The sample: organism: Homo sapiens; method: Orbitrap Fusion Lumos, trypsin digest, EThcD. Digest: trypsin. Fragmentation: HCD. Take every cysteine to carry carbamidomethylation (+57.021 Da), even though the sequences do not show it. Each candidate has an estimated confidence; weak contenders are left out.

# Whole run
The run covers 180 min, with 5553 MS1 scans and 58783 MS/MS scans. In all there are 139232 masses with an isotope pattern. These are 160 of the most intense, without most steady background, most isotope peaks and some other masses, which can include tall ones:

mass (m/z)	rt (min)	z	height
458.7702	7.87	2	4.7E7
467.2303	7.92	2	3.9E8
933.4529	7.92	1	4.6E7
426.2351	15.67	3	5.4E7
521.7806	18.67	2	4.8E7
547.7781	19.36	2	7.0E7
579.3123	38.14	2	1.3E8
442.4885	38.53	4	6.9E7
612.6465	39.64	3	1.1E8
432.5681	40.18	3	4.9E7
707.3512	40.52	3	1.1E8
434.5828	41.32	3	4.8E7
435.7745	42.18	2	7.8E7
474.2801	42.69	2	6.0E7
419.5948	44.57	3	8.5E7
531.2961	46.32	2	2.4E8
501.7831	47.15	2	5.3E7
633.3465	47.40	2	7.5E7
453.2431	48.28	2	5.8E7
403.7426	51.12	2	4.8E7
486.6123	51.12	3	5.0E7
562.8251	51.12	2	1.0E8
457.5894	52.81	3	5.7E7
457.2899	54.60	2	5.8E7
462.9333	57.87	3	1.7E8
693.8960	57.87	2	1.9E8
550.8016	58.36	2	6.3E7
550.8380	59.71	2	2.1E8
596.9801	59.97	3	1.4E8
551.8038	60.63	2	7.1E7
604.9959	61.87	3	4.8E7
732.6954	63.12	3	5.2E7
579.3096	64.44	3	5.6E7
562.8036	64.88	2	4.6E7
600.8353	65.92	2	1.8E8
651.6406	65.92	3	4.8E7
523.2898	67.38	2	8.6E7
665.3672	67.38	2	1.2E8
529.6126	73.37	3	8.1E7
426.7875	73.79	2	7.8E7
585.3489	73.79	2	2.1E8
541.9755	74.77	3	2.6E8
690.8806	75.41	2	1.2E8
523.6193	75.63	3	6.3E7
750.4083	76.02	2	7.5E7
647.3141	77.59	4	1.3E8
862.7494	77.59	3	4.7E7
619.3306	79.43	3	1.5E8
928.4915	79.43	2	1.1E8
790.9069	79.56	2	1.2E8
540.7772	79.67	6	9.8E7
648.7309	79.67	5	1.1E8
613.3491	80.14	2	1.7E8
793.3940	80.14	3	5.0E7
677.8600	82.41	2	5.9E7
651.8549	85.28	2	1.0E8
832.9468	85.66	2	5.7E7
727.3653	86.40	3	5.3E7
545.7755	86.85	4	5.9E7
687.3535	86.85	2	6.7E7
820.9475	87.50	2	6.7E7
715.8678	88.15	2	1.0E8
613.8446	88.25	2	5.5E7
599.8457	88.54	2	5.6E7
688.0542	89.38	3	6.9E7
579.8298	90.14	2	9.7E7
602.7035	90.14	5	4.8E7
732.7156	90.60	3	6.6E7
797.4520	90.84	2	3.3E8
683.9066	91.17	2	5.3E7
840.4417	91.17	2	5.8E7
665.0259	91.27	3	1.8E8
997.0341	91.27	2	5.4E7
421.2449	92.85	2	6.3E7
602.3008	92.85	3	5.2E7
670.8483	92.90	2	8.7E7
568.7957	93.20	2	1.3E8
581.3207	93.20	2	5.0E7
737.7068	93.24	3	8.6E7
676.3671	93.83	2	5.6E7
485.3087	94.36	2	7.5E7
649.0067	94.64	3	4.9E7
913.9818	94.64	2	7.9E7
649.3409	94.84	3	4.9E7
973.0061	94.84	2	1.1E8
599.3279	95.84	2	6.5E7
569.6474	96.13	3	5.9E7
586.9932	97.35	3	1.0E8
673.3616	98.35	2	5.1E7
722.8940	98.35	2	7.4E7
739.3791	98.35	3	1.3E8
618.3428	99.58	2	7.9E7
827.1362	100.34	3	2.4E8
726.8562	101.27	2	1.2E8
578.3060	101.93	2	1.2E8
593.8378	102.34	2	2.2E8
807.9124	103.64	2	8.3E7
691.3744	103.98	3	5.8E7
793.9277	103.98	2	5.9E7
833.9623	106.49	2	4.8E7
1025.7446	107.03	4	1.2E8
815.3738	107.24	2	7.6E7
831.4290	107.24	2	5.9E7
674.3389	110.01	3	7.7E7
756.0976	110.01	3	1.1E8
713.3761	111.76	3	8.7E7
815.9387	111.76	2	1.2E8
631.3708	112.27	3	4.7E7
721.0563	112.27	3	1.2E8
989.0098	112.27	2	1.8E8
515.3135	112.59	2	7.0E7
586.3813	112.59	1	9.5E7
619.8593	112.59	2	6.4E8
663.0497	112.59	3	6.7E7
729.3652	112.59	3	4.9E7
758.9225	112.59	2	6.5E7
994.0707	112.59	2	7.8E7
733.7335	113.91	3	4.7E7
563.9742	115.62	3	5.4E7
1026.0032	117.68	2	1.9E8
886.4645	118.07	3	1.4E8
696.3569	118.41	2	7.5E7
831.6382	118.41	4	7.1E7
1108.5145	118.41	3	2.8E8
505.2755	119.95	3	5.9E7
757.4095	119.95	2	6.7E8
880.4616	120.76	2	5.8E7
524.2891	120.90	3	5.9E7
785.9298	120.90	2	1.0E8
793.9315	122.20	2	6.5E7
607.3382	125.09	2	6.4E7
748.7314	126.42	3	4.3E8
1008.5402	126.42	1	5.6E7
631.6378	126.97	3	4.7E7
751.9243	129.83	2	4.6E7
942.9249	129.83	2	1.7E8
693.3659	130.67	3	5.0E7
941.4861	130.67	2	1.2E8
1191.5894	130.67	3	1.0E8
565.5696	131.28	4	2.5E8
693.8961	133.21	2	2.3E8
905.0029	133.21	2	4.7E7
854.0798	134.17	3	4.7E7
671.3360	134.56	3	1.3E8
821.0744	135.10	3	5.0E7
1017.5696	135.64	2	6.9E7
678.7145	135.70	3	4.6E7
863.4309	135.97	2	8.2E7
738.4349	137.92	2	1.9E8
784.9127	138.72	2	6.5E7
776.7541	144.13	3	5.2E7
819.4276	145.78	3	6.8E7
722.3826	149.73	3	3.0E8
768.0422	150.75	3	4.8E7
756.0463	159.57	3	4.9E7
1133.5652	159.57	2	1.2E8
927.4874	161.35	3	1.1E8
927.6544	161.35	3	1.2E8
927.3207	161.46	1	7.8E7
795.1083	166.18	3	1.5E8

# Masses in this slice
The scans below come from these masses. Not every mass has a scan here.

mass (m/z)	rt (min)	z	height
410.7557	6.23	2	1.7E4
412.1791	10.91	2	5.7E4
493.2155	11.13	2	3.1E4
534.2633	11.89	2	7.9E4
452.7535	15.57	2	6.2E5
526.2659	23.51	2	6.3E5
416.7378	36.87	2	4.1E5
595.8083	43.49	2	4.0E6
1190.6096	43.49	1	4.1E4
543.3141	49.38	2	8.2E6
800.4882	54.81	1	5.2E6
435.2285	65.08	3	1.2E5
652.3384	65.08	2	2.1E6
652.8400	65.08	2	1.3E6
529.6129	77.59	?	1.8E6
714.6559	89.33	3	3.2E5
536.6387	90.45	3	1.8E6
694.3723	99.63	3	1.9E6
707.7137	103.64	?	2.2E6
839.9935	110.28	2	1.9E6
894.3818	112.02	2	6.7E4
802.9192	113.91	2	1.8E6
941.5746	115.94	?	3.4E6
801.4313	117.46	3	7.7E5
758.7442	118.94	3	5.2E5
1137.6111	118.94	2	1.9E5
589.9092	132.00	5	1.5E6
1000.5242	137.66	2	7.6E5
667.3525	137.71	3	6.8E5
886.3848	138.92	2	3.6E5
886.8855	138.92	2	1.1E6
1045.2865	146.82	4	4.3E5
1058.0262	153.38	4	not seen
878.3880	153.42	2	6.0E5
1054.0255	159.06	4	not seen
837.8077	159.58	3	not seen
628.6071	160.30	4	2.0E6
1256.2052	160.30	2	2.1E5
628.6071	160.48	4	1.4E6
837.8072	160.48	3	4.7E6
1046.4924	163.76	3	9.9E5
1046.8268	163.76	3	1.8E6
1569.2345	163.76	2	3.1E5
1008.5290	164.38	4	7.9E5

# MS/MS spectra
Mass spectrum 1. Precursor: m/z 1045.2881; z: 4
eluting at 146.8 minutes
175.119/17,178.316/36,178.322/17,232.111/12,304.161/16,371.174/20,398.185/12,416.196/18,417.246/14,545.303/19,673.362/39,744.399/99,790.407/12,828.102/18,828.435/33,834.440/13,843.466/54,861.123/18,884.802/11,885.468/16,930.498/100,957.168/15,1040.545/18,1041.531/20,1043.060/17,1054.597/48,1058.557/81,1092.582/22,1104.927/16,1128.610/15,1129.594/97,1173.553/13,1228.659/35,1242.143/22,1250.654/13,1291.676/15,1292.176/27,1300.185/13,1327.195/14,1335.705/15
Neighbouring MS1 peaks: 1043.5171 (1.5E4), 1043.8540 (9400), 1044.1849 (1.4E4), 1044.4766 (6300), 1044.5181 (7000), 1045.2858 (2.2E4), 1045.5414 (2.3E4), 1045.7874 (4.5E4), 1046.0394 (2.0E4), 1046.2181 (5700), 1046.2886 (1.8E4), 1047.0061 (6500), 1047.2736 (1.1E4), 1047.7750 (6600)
Rank 1: none found

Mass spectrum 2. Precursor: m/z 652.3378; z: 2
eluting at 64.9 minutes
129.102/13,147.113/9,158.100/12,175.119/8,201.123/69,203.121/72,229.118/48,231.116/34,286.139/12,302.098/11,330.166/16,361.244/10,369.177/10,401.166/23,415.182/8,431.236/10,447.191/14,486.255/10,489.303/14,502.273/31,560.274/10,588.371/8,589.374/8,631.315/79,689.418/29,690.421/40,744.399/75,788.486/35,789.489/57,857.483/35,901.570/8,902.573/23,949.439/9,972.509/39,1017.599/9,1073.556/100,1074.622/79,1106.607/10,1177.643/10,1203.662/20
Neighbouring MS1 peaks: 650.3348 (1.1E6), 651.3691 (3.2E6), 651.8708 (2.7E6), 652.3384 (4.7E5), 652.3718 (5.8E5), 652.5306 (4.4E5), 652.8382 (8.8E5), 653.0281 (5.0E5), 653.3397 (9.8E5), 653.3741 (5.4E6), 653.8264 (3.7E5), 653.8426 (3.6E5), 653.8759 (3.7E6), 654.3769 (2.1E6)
Rank 1: MVTDLIEAQQR
Reliability: high, 99%
Assignments:
175.119 → y1
431.236 → y3
502.273 → y4
631.315 → y5
744.399 → y6
857.483 → y7
972.509 → y8
1073.556 → y9
231.116 → b2
447.191 → b4
560.274 → b5
203.121 → a2
201.123 → internal-VT
330.166 → internal-TDL
Probably mixed in: VEGDIVTVQTLK [z=2] - y1 147.113, b2 229.118, b3 286.139, y3 361.244, b4 401.166, y4 489.303, y5 588.371, y6 689.418, y7 788.486, y8 901.570

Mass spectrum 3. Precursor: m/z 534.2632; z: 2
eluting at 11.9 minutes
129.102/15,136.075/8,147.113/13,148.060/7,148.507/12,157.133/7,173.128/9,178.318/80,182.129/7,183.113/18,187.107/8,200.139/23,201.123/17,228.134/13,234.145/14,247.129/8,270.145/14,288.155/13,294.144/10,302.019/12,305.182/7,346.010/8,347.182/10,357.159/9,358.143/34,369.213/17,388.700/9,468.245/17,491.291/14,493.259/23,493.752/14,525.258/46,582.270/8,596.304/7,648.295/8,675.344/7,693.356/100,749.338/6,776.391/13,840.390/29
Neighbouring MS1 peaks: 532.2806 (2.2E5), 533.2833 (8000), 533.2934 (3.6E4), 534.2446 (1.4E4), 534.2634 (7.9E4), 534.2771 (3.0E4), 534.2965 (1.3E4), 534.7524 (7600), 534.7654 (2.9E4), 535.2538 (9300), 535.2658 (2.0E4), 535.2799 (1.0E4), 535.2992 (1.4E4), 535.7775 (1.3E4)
Rank 1: QVM(ox)PQYASK
Reliability: high, 99%
Assignments:
147.113 → y1
234.145 → y2
305.182 → y3
468.245 → y4
596.304 → y5
693.356 → y6
347.182 → y6++
840.390 → y7
228.134 → b2
129.102 → y1-H2O
288.155 → y3-NH3
675.344 → y6-H2O
776.391 → y7-CH4SO
357.159 → b3-H2O
358.143 → b3-NH3
582.270 → b5-H2O
200.139 → a2
525.258 → p-H2O++
136.075 → immonium Y

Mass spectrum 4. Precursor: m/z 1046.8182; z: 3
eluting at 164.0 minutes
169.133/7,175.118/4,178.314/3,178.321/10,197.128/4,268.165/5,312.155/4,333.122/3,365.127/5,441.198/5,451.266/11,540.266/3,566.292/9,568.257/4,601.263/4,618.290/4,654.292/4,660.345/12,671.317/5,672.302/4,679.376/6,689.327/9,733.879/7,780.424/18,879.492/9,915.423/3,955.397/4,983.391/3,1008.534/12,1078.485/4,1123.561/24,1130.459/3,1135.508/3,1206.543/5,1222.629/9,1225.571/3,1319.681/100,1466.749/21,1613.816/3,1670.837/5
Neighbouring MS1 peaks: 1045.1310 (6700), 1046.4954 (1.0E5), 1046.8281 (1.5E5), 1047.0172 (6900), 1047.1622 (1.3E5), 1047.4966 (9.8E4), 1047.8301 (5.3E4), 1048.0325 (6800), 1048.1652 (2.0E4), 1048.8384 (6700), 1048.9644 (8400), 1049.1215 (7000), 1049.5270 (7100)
Rank 1: ATIANM(ox)APEYGATCGFFPVDEVTLDYLR at M+1
Reliability: fairly high, 90%
Assignments:
175.118 → y1
451.266 → y3
566.292 → y4
679.376 → y5
780.424 → y6
879.492 → y7
1008.534 → y8
1123.561 → y9
1222.629 → y10
1319.681 → y11
660.345 → y11++
1466.749 → y12
733.879 → y12++
1613.816 → y13
1670.837 → y14
618.290 → b6
689.327 → b7
915.423 → b9
1078.485 → b10
1135.508 → b11
1206.543 → b12
268.165 → b3-H2O
601.263 → b6-NH3
671.317 → b7-H2O
672.302 → b7-NH3
169.133 → internal-PV-CO
197.128 → internal-PV
312.155 → internal-PVD
333.122 → internal-ANM(ox)
365.127 → internal-CGF
441.198 → internal-PVDE
540.266 → internal-PVDEV

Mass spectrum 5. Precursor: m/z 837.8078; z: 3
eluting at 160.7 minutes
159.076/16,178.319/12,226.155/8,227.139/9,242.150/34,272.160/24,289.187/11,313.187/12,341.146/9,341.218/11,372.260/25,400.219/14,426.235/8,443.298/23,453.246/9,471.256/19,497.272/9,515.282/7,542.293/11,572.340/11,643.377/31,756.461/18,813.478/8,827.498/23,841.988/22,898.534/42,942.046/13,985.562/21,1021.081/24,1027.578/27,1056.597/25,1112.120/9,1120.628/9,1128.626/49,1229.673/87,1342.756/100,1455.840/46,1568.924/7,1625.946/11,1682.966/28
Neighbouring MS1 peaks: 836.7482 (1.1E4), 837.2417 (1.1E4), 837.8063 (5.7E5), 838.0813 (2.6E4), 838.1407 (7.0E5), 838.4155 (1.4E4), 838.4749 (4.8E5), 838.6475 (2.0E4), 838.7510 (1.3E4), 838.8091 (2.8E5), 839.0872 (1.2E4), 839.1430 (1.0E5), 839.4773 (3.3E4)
Rank 1: SALQAASSIGGLILTTEAAIAEAPKK
Reliability: high, 99%
Assignments:
372.260 → y3
443.298 → y4
572.340 → y5
643.377 → y6
756.461 → y7
827.498 → y8
898.534 → y9
1027.578 → y10
1128.626 → y11
1229.673 → y12
1342.756 → y13
1455.840 → y14
1568.924 → y15
1625.946 → y16
813.478 → y16++
1682.966 → y17
841.988 → y17++
942.046 → y19++
985.562 → y20++
1021.081 → y21++
1056.597 → y22++
1120.628 → y23++
159.076 → b2
272.160 → b3
400.219 → b4
471.256 → b5
542.293 → b6
313.187 → y6-H2O++
1112.120 → y23-NH3++
453.246 → b5-H2O
226.155 → internal-PK
242.150 → internal-LQ
341.218 → internal-IGGL
426.235 → internal-EAPK

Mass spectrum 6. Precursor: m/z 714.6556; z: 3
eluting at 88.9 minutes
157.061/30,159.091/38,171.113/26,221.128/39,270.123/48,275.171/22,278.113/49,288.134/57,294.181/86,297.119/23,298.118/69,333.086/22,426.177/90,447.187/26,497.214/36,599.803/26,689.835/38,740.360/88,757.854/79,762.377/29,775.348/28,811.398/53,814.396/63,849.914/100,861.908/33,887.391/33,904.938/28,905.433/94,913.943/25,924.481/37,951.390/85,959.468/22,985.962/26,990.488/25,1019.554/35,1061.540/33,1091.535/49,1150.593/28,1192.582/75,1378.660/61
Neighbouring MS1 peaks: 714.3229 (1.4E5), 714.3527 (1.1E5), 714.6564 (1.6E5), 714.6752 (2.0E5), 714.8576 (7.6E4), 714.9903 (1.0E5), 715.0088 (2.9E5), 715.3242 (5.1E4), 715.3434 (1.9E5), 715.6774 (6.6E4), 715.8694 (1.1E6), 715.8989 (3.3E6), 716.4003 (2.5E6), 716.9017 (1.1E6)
Rank 1: GDCSETIWTTDLSHEYVK at M+1
Reliability: fairly high, 90%
Assignments:
762.377 → y6
990.488 → y8
1091.535 → y9
1192.582 → y10
1378.660 → y11
689.835 → y11++
904.938 → y15++
333.086 → b3
159.091 → immonium W
905.433 → y15++ M+1

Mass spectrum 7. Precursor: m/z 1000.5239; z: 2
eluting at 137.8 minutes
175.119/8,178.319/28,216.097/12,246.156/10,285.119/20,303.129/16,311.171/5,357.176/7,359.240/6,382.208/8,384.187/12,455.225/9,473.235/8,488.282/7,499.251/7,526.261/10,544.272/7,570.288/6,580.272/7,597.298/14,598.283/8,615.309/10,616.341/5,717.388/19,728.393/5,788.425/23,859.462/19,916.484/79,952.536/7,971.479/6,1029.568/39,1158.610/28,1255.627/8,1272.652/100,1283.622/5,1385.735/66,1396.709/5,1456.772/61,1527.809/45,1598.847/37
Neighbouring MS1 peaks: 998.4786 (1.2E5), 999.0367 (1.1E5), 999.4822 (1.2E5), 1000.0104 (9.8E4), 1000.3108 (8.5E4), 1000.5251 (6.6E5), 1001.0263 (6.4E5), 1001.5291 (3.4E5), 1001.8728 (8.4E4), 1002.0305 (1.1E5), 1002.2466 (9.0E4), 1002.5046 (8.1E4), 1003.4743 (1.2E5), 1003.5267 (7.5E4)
Rank 1: TNSVAAAINELGAATQEIAR
Reliability: high, 99%
Assignments:
175.119 → y1
246.156 → y2
359.240 → y3
488.282 → y4
616.341 → y5
717.388 → y6
788.425 → y7
859.462 → y8
916.484 → y9
1029.568 → y10
1158.610 → y11
1272.652 → y12
1385.735 → y13
1456.772 → y14
1527.809 → y15
1598.847 → y16
216.097 → b2
303.129 → b3
473.235 → b5
544.272 → b6
615.309 → b7
728.393 → b8
971.479 → b10
1255.627 → y12-NH3
285.119 → b3-H2O
384.187 → b4-H2O
455.225 → b5-H2O
526.261 → b6-H2O
597.298 → b7-H2O
598.283 → b7-NH3
357.176 → internal-INE

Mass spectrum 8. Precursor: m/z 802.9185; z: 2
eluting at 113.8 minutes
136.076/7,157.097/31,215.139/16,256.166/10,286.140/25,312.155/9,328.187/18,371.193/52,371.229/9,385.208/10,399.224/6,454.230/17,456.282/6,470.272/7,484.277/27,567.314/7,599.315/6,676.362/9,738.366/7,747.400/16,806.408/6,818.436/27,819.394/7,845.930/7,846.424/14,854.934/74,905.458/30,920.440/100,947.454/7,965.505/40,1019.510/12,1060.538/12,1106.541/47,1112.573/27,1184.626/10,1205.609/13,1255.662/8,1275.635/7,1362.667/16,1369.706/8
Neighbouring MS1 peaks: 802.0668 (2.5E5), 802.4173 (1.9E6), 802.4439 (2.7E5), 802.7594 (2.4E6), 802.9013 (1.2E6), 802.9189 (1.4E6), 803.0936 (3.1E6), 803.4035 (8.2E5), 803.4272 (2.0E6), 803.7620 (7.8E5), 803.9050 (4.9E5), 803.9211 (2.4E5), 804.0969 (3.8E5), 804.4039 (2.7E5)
Rank 1: IGDLVSVPFNVACGR at M+1
Reliability: low, 45%
Runners-up: LGDLVSVPFNVACGR at M+1 [low, 45%]
The I/L forms fit the peaks equally well.
Assignments (best match):
920.440 → y8
1019.510 → y9
1106.541 → y10
1205.609 → y11
286.140 → b3
399.224 → b4
567.314 → b6-H2O
371.229 → a4
328.187 → internal-DLV
385.208 → internal-GDLV

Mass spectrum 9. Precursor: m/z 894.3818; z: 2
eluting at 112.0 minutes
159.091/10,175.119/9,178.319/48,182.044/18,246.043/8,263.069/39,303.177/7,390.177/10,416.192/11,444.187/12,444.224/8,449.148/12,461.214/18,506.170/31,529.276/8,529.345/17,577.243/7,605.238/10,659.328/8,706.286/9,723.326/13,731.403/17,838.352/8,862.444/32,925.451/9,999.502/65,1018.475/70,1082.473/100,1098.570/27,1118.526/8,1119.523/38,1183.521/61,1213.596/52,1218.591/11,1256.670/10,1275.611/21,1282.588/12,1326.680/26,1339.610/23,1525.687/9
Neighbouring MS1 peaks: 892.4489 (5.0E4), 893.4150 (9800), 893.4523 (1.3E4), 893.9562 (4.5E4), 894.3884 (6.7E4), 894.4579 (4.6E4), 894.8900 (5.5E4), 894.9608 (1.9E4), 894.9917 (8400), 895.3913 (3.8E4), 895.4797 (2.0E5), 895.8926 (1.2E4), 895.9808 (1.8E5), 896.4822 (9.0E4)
Rank 1: DM(ox)WGVTPFDQM(ox)LCR
Reliability: high, 99%
Assignments:
175.119 → y1
723.326 → y5
838.352 → y6
1082.473 → y8
1183.521 → y9
1282.588 → y10
1339.610 → y11
1525.687 → y12
263.069 → b2
449.148 → b3
506.170 → b4
605.238 → b5
706.286 → b6
659.328 → y5-CH4SO
1018.475 → y8-CH4SO
1119.523 → y9-CH4SO
1218.591 → y10-CH4SO
1275.611 → y11-CH4SO
577.243 → a5
444.224 → internal-WGVT
159.091 → immonium W

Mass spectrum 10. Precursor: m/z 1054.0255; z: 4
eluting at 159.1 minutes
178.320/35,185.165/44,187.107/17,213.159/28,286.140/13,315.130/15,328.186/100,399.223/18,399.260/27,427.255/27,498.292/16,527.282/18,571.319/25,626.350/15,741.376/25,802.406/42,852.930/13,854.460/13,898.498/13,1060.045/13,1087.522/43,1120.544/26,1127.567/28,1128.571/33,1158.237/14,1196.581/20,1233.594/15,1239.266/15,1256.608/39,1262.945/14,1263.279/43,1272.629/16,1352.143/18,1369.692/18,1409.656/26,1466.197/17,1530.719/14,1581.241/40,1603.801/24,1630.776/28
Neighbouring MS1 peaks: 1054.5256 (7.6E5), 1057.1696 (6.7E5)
Rank 1: LVDVAQDLVVTEIDCGTEHGLLMTPHIEGGDVVEPLGER
Reliability: high, 99%
Assignments:
571.319 → y5
898.498 → y8
1127.567 → y11
1256.608 → y12
1369.692 → y13
1603.801 → y15
802.406 → y15++
852.930 → y16++
1060.045 → y20++
1128.571 → y21++
1352.143 → y25++
1409.656 → y26++
1466.197 → y27++
1530.719 → y28++
1581.241 → y29++
1630.776 → y30++
1087.522 → y30+++
1120.544 → y31+++
1158.237 → y32+++
1196.581 → y33+++
1239.266 → y34+++
1262.945 → y35+++
213.159 → b2
328.186 → b3
427.255 → b4
498.292 → b5
626.350 → b6
741.376 → b7
854.460 → b8
185.165 → a2
399.260 → a4
286.140 → internal-DVA
315.130 → internal-AQD
1263.279 → y35+++ M+1

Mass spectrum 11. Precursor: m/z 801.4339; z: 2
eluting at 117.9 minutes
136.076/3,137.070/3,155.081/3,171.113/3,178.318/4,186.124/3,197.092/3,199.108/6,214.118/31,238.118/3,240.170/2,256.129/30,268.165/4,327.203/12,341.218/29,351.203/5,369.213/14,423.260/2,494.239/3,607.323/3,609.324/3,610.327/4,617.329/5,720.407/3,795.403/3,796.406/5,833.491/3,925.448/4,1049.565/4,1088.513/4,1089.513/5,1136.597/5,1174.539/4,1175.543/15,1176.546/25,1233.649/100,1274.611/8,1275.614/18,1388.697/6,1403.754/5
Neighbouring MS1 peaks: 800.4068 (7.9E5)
Rank 1: TPGIPSSELILSMTR
Reliability: high, 99%
Assignments:
494.239 → y4
607.323 → y5
720.407 → y6
833.491 → y7
1049.565 → y9
1136.597 → y10
1233.649 → y11
617.329 → y11++
1403.754 → y13
199.108 → b2
256.129 → b3
369.213 → b4
238.118 → b3-H2O
351.203 → b4-H2O
171.113 → a2
341.218 → a4
155.081 → internal-PG
268.165 → internal-PGI
Probably mixed in: VNIVSYEWGEYIK [z=2] - b2 214.118, b3 327.203, y3 423.260, y5 609.324, y6 795.403, y9 1174.539

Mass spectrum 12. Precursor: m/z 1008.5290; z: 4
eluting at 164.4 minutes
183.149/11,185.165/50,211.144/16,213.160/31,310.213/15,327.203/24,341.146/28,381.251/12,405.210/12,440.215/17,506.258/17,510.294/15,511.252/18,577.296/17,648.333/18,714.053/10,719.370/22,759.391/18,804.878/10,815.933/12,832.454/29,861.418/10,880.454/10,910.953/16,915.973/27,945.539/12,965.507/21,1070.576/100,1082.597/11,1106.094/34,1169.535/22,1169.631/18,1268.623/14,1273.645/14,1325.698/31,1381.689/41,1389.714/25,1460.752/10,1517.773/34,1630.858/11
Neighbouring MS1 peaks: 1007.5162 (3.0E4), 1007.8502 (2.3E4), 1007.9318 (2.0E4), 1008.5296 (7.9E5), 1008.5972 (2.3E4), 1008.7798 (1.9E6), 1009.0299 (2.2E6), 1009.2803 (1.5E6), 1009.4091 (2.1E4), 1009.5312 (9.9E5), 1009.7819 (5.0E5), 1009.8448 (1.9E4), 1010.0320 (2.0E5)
Rank 1: VLNADNAAYAHQLPENVAPLVAELGAGYSHILAAATSNGK
Reliability: fairly high, 90%
Assignments:
405.210 → y4
506.258 → y5
577.296 → y6
648.333 → y7
719.370 → y8
832.454 → y9
945.539 → y10
1082.597 → y11
1169.631 → y12
1389.714 → y14
1460.752 → y15
1517.773 → y16
759.391 → y16++
1630.858 → y17
815.933 → y17++
880.454 → y18++
915.973 → y19++
965.507 → y20++
1070.576 → y22++
714.053 → y22+++
1106.094 → y23++
1325.698 → y27++
1273.645 → y38+++
213.160 → b2
327.203 → b3
1381.689 → b13
861.418 → b16++
910.953 → b17++
185.165 → a2
183.149 → internal-LP-CO
211.144 → internal-LP
310.213 → internal-PLV
341.146 → internal-PEN
381.251 → internal-VAPL
440.215 → internal-PENV
510.294 → internal-PLVAE
511.252 → internal-PENVA

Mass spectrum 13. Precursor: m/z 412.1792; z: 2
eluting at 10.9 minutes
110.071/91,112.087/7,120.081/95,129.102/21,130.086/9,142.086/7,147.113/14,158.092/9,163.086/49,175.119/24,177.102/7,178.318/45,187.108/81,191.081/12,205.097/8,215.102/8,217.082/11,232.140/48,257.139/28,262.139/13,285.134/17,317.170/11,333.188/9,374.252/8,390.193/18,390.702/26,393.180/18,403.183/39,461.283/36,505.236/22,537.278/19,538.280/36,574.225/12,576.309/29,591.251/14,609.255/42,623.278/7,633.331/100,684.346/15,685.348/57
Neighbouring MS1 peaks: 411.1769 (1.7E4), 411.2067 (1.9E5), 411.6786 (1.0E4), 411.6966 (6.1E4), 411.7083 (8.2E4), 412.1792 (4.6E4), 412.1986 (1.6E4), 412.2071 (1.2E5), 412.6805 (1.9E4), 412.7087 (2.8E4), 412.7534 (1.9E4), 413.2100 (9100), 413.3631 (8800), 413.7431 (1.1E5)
Rank 1: DVSEMDK
Reliability: low, 60%
Runners-up: none of these [low, 40%]
Assignments:
147.113 → y1
262.139 → y2
393.180 → y3
609.255 → y5
215.102 → b2
129.102 → y1-H2O
130.086 → y1-NH3
187.108 → a2

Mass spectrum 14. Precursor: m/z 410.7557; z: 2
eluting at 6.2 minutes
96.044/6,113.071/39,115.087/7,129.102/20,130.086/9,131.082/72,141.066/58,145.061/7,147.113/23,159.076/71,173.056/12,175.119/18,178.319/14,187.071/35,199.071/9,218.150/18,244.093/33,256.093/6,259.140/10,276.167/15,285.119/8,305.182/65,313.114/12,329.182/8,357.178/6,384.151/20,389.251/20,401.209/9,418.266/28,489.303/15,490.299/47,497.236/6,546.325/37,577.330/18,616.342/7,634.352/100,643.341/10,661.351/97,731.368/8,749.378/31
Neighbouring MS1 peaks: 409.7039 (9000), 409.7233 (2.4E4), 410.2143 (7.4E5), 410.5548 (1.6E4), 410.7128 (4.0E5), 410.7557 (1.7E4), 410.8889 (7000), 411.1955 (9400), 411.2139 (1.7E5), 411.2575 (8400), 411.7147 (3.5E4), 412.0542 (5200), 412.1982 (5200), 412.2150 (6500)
Rank 1: unassigned

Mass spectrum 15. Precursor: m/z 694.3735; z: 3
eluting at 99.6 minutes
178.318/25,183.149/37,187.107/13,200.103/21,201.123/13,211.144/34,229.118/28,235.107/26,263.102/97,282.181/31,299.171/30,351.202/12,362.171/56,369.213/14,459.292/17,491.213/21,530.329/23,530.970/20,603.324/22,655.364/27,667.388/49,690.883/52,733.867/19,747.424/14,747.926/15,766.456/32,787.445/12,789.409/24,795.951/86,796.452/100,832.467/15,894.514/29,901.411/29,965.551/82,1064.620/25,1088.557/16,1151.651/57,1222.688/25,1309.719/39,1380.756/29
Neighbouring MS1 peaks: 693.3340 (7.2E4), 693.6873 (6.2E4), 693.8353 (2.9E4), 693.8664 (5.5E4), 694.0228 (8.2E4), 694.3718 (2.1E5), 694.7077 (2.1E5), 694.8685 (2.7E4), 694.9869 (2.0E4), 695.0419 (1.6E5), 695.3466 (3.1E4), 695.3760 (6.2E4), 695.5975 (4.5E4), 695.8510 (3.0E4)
Rank 1: FDVEPLASASVAQVHAAQLK
Reliability: fairly high, 95%
Assignments:
459.292 → y4
530.329 → y5
667.388 → y6
766.456 → y7
894.514 → y8
965.551 → y9
1064.620 → y10
1151.651 → y11
1222.688 → y12
1309.719 → y13
655.364 → y13++
1380.756 → y14
690.883 → y14++
747.424 → y15++
795.951 → y16++
263.102 → b2
362.171 → b3
491.213 → b4
787.445 → y16-NH3++
235.107 → a2
183.149 → internal-PL-CO
187.107 → internal-SV
200.103 → internal-AQ
201.123 → internal-VE-CO
211.144 → internal-PL
229.118 → internal-VE
282.181 → internal-PLA
299.171 → internal-VAQ
369.213 → internal-PLAS
747.926 → y15++ M+1
796.452 → y16++ M+1

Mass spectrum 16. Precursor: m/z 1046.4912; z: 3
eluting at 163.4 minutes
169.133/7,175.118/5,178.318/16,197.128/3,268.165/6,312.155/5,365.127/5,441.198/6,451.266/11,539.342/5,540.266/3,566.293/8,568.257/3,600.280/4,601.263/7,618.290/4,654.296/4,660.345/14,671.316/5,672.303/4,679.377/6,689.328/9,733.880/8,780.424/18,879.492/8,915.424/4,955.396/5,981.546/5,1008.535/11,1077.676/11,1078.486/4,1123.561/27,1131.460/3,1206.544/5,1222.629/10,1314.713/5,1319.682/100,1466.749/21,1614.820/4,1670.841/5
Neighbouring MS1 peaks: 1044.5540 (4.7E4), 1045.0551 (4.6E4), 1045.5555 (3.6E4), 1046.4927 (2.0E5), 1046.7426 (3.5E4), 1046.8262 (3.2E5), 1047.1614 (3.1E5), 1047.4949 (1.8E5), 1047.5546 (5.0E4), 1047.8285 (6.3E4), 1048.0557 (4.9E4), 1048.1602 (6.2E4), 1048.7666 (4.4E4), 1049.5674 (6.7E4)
Rank 1: ATIANM(ox)APEYGATCGFFPVDEVTLDYLR
Reliability: high, 98%
Assignments:
175.118 → y1
451.266 → y3
566.293 → y4
679.377 → y5
780.424 → y6
879.492 → y7
1008.535 → y8
1123.561 → y9
1222.629 → y10
1319.682 → y11
660.345 → y11++
1466.749 → y12
733.880 → y12++
1670.841 → y14
618.290 → b6
689.328 → b7
915.424 → b9
1078.486 → b10
1206.544 → b12
268.165 → b3-H2O
600.280 → b6-H2O
601.263 → b6-NH3
671.316 → b7-H2O
672.303 → b7-NH3
169.133 → internal-PV-CO
197.128 → internal-PV
312.155 → internal-PVD
365.127 → internal-CGF
441.198 → internal-PVDE
540.266 → internal-PVDEV

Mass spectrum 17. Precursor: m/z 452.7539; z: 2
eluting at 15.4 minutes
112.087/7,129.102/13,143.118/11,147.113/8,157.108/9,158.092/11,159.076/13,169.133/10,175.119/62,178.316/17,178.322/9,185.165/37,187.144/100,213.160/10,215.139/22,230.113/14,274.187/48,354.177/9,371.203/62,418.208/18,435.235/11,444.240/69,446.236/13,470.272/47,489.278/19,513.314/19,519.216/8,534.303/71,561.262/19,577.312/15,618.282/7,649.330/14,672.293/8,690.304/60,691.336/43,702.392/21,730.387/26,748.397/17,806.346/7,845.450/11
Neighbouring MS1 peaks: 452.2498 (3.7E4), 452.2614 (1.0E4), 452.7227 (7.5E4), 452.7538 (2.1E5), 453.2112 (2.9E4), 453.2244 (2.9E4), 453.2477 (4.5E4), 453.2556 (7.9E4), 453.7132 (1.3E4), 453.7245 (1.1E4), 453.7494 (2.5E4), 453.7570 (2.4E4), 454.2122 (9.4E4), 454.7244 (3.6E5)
Rank 1: RVDVPYR
Reliability: high, 99%
Assignments:
175.119 → y1
435.235 → y3
534.303 → y4
649.330 → y5
748.397 → y6
371.203 → b3
470.272 → b4
730.387 → b6
157.108 → y1-H2O
158.092 → y1-NH3
418.208 → y3-NH3
354.177 → b3-NH3
702.392 → a6
444.240 → p-NH3++
112.087 → immonium R-NH3

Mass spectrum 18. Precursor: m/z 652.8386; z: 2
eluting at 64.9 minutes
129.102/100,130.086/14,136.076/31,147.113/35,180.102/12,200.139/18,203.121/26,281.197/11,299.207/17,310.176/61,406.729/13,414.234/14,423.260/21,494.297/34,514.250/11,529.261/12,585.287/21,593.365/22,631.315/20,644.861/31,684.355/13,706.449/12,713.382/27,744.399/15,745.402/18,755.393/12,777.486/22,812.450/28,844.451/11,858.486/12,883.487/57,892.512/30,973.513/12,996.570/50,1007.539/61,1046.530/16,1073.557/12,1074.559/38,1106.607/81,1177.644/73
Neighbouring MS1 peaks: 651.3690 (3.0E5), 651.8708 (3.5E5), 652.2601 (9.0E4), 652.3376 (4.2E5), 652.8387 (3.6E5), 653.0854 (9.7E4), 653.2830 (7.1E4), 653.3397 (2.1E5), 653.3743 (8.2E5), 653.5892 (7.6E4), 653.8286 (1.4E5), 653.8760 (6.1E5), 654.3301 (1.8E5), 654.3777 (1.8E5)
Rank 1: MVTDLIEAQQR at M+1
Reliability: medium, 65%
Runners-up: KENQLAQDMVK at M+1 [very low, 15%]; none of these [very low, 20%]
More than one sequence is compatible with the scan.
Assignments (best match):
631.315 → y5
744.399 → y6
1073.557 → y9
203.121 → a2
745.402 → y6 M+1
1074.559 → y9 M+1

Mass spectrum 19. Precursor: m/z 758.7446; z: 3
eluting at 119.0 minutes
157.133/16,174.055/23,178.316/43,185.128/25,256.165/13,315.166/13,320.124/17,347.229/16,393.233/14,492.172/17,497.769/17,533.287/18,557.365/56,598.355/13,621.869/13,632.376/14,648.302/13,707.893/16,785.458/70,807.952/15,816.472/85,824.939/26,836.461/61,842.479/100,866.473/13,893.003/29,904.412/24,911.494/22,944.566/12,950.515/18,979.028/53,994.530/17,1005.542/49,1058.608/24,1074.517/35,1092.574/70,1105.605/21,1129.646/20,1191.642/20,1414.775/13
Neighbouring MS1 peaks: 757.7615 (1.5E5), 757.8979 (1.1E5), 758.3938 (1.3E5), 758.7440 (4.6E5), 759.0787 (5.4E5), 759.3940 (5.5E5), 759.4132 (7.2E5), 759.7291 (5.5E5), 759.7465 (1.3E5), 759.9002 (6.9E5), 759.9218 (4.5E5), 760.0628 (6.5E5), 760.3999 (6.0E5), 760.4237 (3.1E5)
Rank 1: ALAQTLAGNATAVSYGPMPITVK
Reliability: high, 99%
Assignments:
347.229 → y3
557.365 → y5
785.458 → y7
393.233 → y7++
842.479 → y8
1005.542 → y9
1092.574 → y10
1191.642 → y11
185.128 → b2
256.165 → b3
598.355 → b6
911.494 → b10
994.530 → b11-H2O
157.133 → a2

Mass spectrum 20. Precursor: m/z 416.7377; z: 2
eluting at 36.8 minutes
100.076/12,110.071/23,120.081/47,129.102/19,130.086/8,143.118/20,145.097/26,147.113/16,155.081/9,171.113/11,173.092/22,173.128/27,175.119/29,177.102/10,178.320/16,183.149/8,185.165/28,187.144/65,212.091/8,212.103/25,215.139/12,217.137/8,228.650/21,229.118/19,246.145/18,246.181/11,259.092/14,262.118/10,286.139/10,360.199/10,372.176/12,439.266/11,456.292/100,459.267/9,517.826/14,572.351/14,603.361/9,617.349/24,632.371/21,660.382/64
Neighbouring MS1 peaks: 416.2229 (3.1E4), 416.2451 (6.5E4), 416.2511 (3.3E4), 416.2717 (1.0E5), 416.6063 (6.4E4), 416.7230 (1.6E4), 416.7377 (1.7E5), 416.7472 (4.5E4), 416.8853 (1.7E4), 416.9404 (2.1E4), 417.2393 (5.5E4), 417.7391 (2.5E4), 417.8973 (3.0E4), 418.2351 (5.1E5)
Rank 1: ATGFPIAR
Reliability: high, 99%
Assignments:
175.119 → y1
456.292 → y4
228.650 → y4++
603.361 → y5
660.382 → y6
173.092 → b2
439.266 → y4-NH3
155.081 → b2-H2O
212.103 → b3-H2O
145.097 → a2
120.081 → immonium F

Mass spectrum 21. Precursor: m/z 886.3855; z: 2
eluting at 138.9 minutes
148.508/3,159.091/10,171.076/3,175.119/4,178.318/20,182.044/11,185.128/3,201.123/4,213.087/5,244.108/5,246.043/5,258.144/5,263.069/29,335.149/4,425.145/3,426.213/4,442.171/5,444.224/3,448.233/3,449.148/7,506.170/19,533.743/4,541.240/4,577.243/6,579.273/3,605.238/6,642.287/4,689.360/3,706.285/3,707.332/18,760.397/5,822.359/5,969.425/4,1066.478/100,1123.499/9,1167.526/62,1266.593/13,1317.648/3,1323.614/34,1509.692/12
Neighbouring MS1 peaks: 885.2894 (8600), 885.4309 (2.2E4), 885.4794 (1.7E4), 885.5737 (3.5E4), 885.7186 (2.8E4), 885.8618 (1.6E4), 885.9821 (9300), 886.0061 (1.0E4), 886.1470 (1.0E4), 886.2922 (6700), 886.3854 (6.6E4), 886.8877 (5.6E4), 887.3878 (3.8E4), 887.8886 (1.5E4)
Compared with scan 9, the neutral mass is about 15.99 Da lighter. Shared peaks include that scan's b2, b3, b4, b5, b6 and y1. Shifted by that mass: that scan's y5 to 707.332, y6 to 822.359, y8 to 1066.478, y9 to 1167.526, y10 to 1266.593.
Rank 1: DM(ox)WGVTPFDQMLCR
Reliability: high, 99%
Assignments:
175.119 → y1
335.149 → y2
448.233 → y3
579.273 → y4
707.332 → y5
822.359 → y6
969.425 → y7
1066.478 → y8
533.743 → y8++
1167.526 → y9
1266.593 → y10
1323.614 → y11
1509.692 → y12
263.069 → b2
449.148 → b3
506.170 → b4
605.238 → b5
706.285 → b6
442.171 → b4-CH4SO
541.240 → b5-CH4SO
642.287 → b6-CH4SO
577.243 → a5
201.123 → internal-VT
244.108 → internal-WG
258.144 → internal-GVT
444.224 → internal-WGVT
159.091 → immonium W

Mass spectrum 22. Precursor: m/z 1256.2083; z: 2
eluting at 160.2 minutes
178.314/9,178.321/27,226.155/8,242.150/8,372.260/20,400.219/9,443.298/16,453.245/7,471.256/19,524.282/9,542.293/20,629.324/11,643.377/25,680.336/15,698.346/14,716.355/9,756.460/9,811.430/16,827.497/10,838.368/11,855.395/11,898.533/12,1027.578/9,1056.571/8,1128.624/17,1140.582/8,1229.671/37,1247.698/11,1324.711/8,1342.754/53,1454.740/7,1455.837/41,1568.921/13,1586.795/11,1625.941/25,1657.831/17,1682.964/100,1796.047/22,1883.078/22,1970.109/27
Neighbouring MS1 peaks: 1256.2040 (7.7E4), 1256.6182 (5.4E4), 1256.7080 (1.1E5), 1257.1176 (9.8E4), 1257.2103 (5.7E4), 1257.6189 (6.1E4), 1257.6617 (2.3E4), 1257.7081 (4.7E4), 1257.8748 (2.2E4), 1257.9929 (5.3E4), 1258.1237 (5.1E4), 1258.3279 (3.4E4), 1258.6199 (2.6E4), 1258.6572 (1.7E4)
Same neutral mass as scan 5, at another charge and at about the same time. The peaks in common include that scan's y10, y11, y12, y13, y14, y15, y16 and y17.
Rank 1: SALQAASSIGGLILTTEAAIAEAPKK
Reliability: high, 99%
Assignments:
372.260 → y3
443.298 → y4
643.377 → y6
756.460 → y7
827.497 → y8
898.533 → y9
1027.578 → y10
1128.624 → y11
1229.671 → y12
1342.754 → y13
1455.837 → y14
1568.921 → y15
1625.941 → y16
1682.964 → y17
1796.047 → y18
1883.078 → y19
1970.109 → y20
400.219 → b4
471.256 → b5
542.293 → b6
629.324 → b7
716.355 → b8
1056.571 → b12
453.245 → b5-H2O
524.282 → b6-H2O
698.346 → b8-H2O
811.430 → b9-H2O
1247.698 → p-NH3++
226.155 → internal-PK
242.150 → internal-LQ
Probably mixed in: GQGEQQNIAFDALAAHLATCIVQG [z=2] - b8 855.395, y11 1140.582, y15 1586.795, y16 1657.831

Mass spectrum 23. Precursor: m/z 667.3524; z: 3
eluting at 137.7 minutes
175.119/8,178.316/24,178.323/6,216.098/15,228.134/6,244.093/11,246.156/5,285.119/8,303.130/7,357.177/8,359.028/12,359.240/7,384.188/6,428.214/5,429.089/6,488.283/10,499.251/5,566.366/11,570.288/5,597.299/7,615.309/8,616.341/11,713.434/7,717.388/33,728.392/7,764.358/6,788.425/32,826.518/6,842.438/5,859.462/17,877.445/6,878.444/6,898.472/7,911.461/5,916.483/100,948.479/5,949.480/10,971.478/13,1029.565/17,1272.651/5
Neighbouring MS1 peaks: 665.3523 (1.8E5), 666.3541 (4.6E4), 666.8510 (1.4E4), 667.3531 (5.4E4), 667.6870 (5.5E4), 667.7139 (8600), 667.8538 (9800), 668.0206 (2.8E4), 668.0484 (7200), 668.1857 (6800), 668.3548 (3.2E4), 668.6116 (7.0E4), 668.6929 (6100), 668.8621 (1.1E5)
The same neutral mass as scan 7, in a different charge state and at about the same time. Shared peaks include scan 7's y4, y5, y6, y7, y8, y9, y10 and y12.
Rank 1: TNSVAAAINELGAATQEIAR
Reliability: high, 99%
Assignments:
175.119 → y1
246.156 → y2
359.240 → y3
488.283 → y4
616.341 → y5
717.388 → y6
788.425 → y7
859.462 → y8
916.483 → y9
1029.565 → y10
1272.651 → y12
216.098 → b2
303.130 → b3
615.309 → b7
728.392 → b8
842.438 → b9
971.478 → b10
898.472 → y9-H2O
285.119 → b3-H2O
384.188 → b4-H2O
597.299 → b7-H2O
228.134 → internal-IN
244.093 → internal-NE
357.177 → internal-INE
428.214 → internal-AINE

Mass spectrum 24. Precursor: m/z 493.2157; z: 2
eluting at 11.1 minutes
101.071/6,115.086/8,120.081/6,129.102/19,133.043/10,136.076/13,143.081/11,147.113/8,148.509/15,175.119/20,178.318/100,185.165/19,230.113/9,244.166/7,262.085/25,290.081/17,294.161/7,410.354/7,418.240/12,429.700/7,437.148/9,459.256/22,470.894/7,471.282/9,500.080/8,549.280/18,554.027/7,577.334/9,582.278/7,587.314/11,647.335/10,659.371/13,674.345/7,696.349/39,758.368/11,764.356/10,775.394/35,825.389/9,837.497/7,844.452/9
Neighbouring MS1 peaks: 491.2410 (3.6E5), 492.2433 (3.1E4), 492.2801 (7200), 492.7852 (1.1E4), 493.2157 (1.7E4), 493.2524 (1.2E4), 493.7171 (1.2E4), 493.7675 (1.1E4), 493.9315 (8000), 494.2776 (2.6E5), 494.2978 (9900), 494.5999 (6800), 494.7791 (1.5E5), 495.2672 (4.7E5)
Rank 1: CEFMKDR
Reliability: high, 99%
Assignments:
175.119 → y1
418.240 → y3
549.280 → y4
696.349 → y5
825.389 → y6
290.081 → b2
437.148 → b3
133.043 → a1
262.085 → a2
120.081 → immonium F

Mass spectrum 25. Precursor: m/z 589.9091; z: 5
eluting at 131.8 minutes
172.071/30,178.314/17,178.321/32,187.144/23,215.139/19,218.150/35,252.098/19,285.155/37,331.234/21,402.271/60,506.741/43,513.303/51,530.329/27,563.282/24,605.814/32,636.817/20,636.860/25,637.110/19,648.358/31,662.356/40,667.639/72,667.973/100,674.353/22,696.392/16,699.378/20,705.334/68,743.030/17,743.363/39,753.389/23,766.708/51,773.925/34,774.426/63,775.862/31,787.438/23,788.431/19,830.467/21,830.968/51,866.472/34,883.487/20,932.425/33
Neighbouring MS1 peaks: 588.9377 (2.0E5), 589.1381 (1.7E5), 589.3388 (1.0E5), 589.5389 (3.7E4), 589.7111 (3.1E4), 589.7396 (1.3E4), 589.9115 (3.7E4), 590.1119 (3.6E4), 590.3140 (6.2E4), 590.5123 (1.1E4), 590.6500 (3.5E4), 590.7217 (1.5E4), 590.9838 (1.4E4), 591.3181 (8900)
Rank 1: EGNVHGLWHIFYDSPEHLIAVQALAK at M+1
Reliability: low, 60%
Runners-up: none of these [low, 40%]
Assignments:
218.150 → y2
331.234 → y3
402.271 → y4
530.329 → y5
513.303 → y5-NH3
636.860 → y12-NH3++
506.741 → b9-H2O++
563.282 → b10-H2O++
636.817 → b11-H2O++
775.862 → b13-H2O++
932.425 → b16-H2O++

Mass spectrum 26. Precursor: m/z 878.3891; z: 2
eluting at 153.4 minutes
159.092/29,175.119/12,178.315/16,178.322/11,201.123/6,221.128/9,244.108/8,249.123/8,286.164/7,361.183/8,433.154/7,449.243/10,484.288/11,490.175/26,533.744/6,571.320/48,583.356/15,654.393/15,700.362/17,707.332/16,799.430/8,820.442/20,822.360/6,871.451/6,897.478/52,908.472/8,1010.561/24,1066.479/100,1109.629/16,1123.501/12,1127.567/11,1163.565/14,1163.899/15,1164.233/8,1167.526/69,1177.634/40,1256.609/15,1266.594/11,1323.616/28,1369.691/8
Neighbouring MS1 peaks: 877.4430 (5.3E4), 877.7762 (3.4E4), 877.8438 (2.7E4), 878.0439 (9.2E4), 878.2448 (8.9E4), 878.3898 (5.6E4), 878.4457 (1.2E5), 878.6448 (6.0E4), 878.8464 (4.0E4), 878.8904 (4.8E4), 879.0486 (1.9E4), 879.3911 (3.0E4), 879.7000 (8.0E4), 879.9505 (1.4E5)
Relative to scan 21, this peptide measures about 15.99 Da lighter. Recurring here: that scan's y1, y5, y6, y8, y8++, y9, y10 and y11. Shifted by that mass: that scan's b3 to 433.154, b4 to 490.175.
Rank 1: DMWGVTPFDQMLCR
Reliability: high, 99%
Assignments:
175.119 → y1
707.332 → y5
822.360 → y6
1066.479 → y8
533.744 → y8++
1167.526 → y9
1266.594 → y10
1323.616 → y11
433.154 → b3
490.175 → b4
201.123 → internal-VT
244.108 → internal-WG
159.092 → immonium W

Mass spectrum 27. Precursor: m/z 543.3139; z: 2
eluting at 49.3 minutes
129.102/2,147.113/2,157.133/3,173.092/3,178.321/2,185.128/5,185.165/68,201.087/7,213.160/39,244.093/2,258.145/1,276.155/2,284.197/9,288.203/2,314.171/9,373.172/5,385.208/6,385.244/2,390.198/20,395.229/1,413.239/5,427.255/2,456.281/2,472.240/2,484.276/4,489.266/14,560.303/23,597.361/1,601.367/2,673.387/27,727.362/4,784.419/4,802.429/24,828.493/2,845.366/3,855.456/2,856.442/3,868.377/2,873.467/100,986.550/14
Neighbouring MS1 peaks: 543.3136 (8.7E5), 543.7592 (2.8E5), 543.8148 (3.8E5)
Rank 1: VLAELAVNEK
Reliability: high, 99%
Assignments:
147.113 → y1
276.155 → y2
390.198 → y3
489.266 → y4
560.303 → y5
673.387 → y6
802.429 → y7
873.467 → y8
986.550 → y9
213.160 → b2
284.197 → b3
413.239 → b4
597.361 → b6
129.102 → y1-H2O
258.145 → y2-H2O
373.172 → y3-NH3
472.240 → y4-NH3
784.419 → y7-H2O
855.456 → y8-H2O
856.442 → y8-NH3
395.229 → b4-H2O
185.165 → a2
385.244 → a4
157.133 → internal-LA-CO
173.092 → internal-AE-CO
185.128 → internal-LA
201.087 → internal-AE
244.093 → internal-NE
314.171 → internal-LAE
385.208 → internal-AELA
427.255 → internal-LAEL

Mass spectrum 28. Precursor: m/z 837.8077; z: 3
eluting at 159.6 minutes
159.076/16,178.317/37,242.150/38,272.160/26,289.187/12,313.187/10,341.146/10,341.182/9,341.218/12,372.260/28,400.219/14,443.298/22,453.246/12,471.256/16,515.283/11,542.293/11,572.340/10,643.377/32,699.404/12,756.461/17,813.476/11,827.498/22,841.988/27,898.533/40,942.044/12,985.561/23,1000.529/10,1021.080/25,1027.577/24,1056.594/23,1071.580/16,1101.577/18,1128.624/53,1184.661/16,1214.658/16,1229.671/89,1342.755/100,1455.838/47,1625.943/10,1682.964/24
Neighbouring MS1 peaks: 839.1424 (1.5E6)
The same precursor as scan 5. Recurring here: that scan's y16, y16++, y17, y17++, y19++, y20++, y21++ and y22++.
Rank 1: SALQAASSIGGLILTTEAAIAEAPKK
Reliability: high, 99%
Assignments:
372.260 → y3
443.298 → y4
572.340 → y5
643.377 → y6
756.461 → y7
827.498 → y8
898.533 → y9
1027.577 → y10
1128.624 → y11
1229.671 → y12
1342.755 → y13
1455.838 → y14
1625.943 → y16
813.476 → y16++
1682.964 → y17
841.988 → y17++
942.044 → y19++
985.561 → y20++
1021.080 → y21++
1056.594 → y22++
159.076 → b2
272.160 → b3
400.219 → b4
471.256 → b5
542.293 → b6
313.187 → y6-H2O++
453.246 → b5-H2O
242.150 → internal-LQ
341.218 → internal-IGGL

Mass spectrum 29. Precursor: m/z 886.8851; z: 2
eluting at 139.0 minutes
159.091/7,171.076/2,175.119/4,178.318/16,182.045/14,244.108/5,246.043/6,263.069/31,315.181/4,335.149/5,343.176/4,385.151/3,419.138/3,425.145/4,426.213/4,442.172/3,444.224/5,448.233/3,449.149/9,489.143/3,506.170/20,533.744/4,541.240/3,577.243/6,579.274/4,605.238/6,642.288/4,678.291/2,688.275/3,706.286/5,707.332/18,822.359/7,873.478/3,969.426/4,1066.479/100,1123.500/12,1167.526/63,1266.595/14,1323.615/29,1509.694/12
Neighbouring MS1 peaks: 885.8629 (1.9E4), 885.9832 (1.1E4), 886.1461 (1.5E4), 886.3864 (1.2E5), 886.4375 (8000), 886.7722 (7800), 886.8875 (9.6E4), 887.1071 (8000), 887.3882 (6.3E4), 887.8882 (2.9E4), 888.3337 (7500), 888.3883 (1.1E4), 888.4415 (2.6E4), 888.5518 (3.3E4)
Rank 1: DM(ox)WGVTPFDQMLCR at M+1
Reliability: high, 99%
Assignments:
175.119 → y1
335.149 → y2
448.233 → y3
579.274 → y4
707.332 → y5
822.359 → y6
969.426 → y7
1066.479 → y8
533.744 → y8++
1167.526 → y9
1266.595 → y10
1323.615 → y11
1509.694 → y12
263.069 → b2
449.149 → b3
506.170 → b4
605.238 → b5
706.286 → b6
385.151 → b3-CH4SO
442.172 → b4-CH4SO
541.240 → b5-CH4SO
642.288 → b6-CH4SO
688.275 → b6-H2O
577.243 → a5
678.291 → a6
244.108 → internal-WG
343.176 → internal-WGV
444.224 → internal-WGVT
159.091 → immonium W

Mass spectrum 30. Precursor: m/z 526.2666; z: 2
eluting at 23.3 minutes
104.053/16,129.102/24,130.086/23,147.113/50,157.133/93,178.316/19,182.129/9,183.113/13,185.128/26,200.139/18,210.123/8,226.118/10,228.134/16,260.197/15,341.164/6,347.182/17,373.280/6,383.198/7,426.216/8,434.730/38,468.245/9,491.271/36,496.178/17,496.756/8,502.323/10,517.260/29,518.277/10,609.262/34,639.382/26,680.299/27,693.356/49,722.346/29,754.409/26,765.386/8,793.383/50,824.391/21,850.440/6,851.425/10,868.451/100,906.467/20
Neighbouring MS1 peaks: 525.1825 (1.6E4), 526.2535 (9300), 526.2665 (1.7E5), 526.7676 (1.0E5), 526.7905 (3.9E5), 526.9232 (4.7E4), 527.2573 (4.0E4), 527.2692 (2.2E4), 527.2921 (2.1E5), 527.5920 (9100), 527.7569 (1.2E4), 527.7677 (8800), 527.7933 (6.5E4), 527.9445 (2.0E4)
Compared with scan 3, this peptide measures about 15.99 Da lighter. The peaks in common include scan 3's b2, y1, y4, y6 and y6++. Moved by the same mass: that scan's y7 to 824.391.
Rank 1: QVMPQYASK
Reliability: high, 99%
Assignments:
147.113 → y1
468.245 → y4
693.356 → y6
347.182 → y6++
824.391 → y7
228.134 → b2
129.102 → y1-H2O
130.086 → y1-NH3
210.123 → b2-H2O
341.164 → b3-H2O
200.139 → a2
517.260 → p-H2O++
104.053 → immonium M
Probably mixed in: ALNDHELIK [z=2] - b2 185.128, y2 260.197, y3 373.280, y4 502.323, y5 639.382, b6 680.299, y6 754.409, b7 793.383, y7 868.451, b8 906.467

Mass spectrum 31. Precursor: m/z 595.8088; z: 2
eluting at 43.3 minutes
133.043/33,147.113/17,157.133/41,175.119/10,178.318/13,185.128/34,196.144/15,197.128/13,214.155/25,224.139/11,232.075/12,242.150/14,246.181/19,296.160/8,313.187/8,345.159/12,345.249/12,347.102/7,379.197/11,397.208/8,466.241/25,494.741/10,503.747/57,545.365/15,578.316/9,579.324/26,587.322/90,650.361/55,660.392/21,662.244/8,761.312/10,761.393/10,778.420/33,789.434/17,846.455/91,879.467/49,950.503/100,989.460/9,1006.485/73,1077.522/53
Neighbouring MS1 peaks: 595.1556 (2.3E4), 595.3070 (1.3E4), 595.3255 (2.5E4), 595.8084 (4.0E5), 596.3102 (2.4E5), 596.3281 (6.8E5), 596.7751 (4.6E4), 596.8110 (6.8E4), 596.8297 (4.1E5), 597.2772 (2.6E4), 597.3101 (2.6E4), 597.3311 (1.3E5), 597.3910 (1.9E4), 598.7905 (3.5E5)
Rank 1: IACGEDSLVVK
Reliability: high, 99%
Assignments:
147.113 → y1
246.181 → y2
345.249 → y3
545.365 → y5
660.392 → y6
789.434 → y7
846.455 → y8
1006.485 → y9
503.747 → y9++
1077.522 → y10
185.128 → b2
345.159 → b3
989.460 → y9-NH3
494.741 → y9-H2O++
157.133 → a2
232.075 → internal-AC
347.102 → internal-CGE
133.043 → immonium C(cam)
Probably mixed in: QLATQALYQR [z=2] - y1 175.119, b2 242.150, b3 313.187, y3 466.241, y4 579.324, y5 650.361, y6 778.420, y7 879.467, y8 950.503

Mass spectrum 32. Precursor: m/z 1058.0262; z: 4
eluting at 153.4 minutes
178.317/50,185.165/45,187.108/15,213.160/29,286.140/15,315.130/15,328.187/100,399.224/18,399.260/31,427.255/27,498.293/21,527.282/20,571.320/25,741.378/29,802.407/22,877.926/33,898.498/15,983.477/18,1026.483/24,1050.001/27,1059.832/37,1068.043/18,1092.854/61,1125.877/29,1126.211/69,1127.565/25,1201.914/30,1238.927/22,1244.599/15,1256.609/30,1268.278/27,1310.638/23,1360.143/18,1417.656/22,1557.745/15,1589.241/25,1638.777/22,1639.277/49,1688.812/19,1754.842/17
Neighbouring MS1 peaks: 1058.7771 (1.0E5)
Compared with scan 10, the neutral mass is about 16.00 Da heavier. Recurring here: that scan's b4, b5, b7, y5, y8, y11, y12 and y15++. Shifted by that mass, divided by the ion's charge: scan 10's y20++ to 1068.043, y25++ to 1360.143, y26++ to 1417.656, y29++ to 1589.241, y30++ to 1638.777.
Rank 1: LVDVAQDLVVTEIDCGTEHGLLM(ox)TPHIEGGDVVEPLGER
Reliability: fairly high, 90%
Assignments:
571.320 → y5
898.498 → y8
1127.565 → y11
1256.609 → y12
802.407 → y15++
1068.043 → y20++
1360.143 → y25++
1417.656 → y26++
1589.241 → y29++
1059.832 → y29+++
1638.777 → y30++
1092.854 → y30+++
1125.877 → y31+++
1201.914 → y33+++
1244.599 → y34+++
1268.278 → y35+++
213.160 → b2
328.187 → b3
427.255 → b4
498.293 → b5
741.378 → b7
185.165 → a2
399.260 → a4
286.140 → internal-DVA
315.130 → internal-AQD
1126.211 → y31+++ M+1
1639.277 → y30++ M+1

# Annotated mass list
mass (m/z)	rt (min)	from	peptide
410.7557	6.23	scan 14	unlabelled
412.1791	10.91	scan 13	DVSEMDK (uncertain)
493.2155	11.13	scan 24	CEFMKDR
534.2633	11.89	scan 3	QVM(ox)PQYASK
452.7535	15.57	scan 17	RVDVPYR
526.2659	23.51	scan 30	QVMPQYASK
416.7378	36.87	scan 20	ATGFPIAR
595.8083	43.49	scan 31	IACGEDSLVVK
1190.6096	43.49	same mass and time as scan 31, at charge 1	IACGEDSLVVK
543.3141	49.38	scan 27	VLAELAVNEK
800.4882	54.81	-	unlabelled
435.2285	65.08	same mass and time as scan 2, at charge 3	MVTDLIEAQQR
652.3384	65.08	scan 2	MVTDLIEAQQR
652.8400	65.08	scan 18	MVTDLIEAQQR at M+1 (uncertain)
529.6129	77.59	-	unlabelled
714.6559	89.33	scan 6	GDCSETIWTTDLSHEYVK at M+1
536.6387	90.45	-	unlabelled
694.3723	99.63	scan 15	FDVEPLASASVAQVHAAQLK
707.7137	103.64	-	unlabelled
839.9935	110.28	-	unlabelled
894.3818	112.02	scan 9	DM(ox)WGVTPFDQM(ox)LCR
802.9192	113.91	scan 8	IGDLVSVPFNVACGR at M+1 (I or L uncertain)
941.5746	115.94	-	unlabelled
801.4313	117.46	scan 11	TPGIPSSELILSMTR
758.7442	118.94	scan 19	ALAQTLAGNATAVSYGPMPITVK
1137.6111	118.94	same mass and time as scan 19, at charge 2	ALAQTLAGNATAVSYGPMPITVK
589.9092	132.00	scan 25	EGNVHGLWHIFYDSPEHLIAVQALAK at M+1 (uncertain)
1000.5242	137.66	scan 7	TNSVAAAINELGAATQEIAR
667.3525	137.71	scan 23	TNSVAAAINELGAATQEIAR
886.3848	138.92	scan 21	DM(ox)WGVTPFDQMLCR
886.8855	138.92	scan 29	DM(ox)WGVTPFDQMLCR at M+1
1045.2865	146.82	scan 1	unlabelled
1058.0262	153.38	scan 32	LVDVAQDLVVTEIDCGTEHGLLM(ox)TPHIEGGDVVEPLGER
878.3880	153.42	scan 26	DMWGVTPFDQMLCR
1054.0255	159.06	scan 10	LVDVAQDLVVTEIDCGTEHGLLMTPHIEGGDVVEPLGER
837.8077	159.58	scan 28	SALQAASSIGGLILTTEAAIAEAPKK
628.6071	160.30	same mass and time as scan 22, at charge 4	SALQAASSIGGLILTTEAAIAEAPKK
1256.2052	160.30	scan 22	SALQAASSIGGLILTTEAAIAEAPKK
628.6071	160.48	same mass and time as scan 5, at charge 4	SALQAASSIGGLILTTEAAIAEAPKK
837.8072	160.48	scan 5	SALQAASSIGGLILTTEAAIAEAPKK
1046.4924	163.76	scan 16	ATIANM(ox)APEYGATCGFFPVDEVTLDYLR
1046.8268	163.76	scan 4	ATIANM(ox)APEYGATCGFFPVDEVTLDYLR at M+1
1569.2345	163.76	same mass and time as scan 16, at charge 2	ATIANM(ox)APEYGATCGFFPVDEVTLDYLR
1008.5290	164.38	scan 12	VLNADNAAYAHQLPENVAPLVAELGAGYSHILAAATSNGK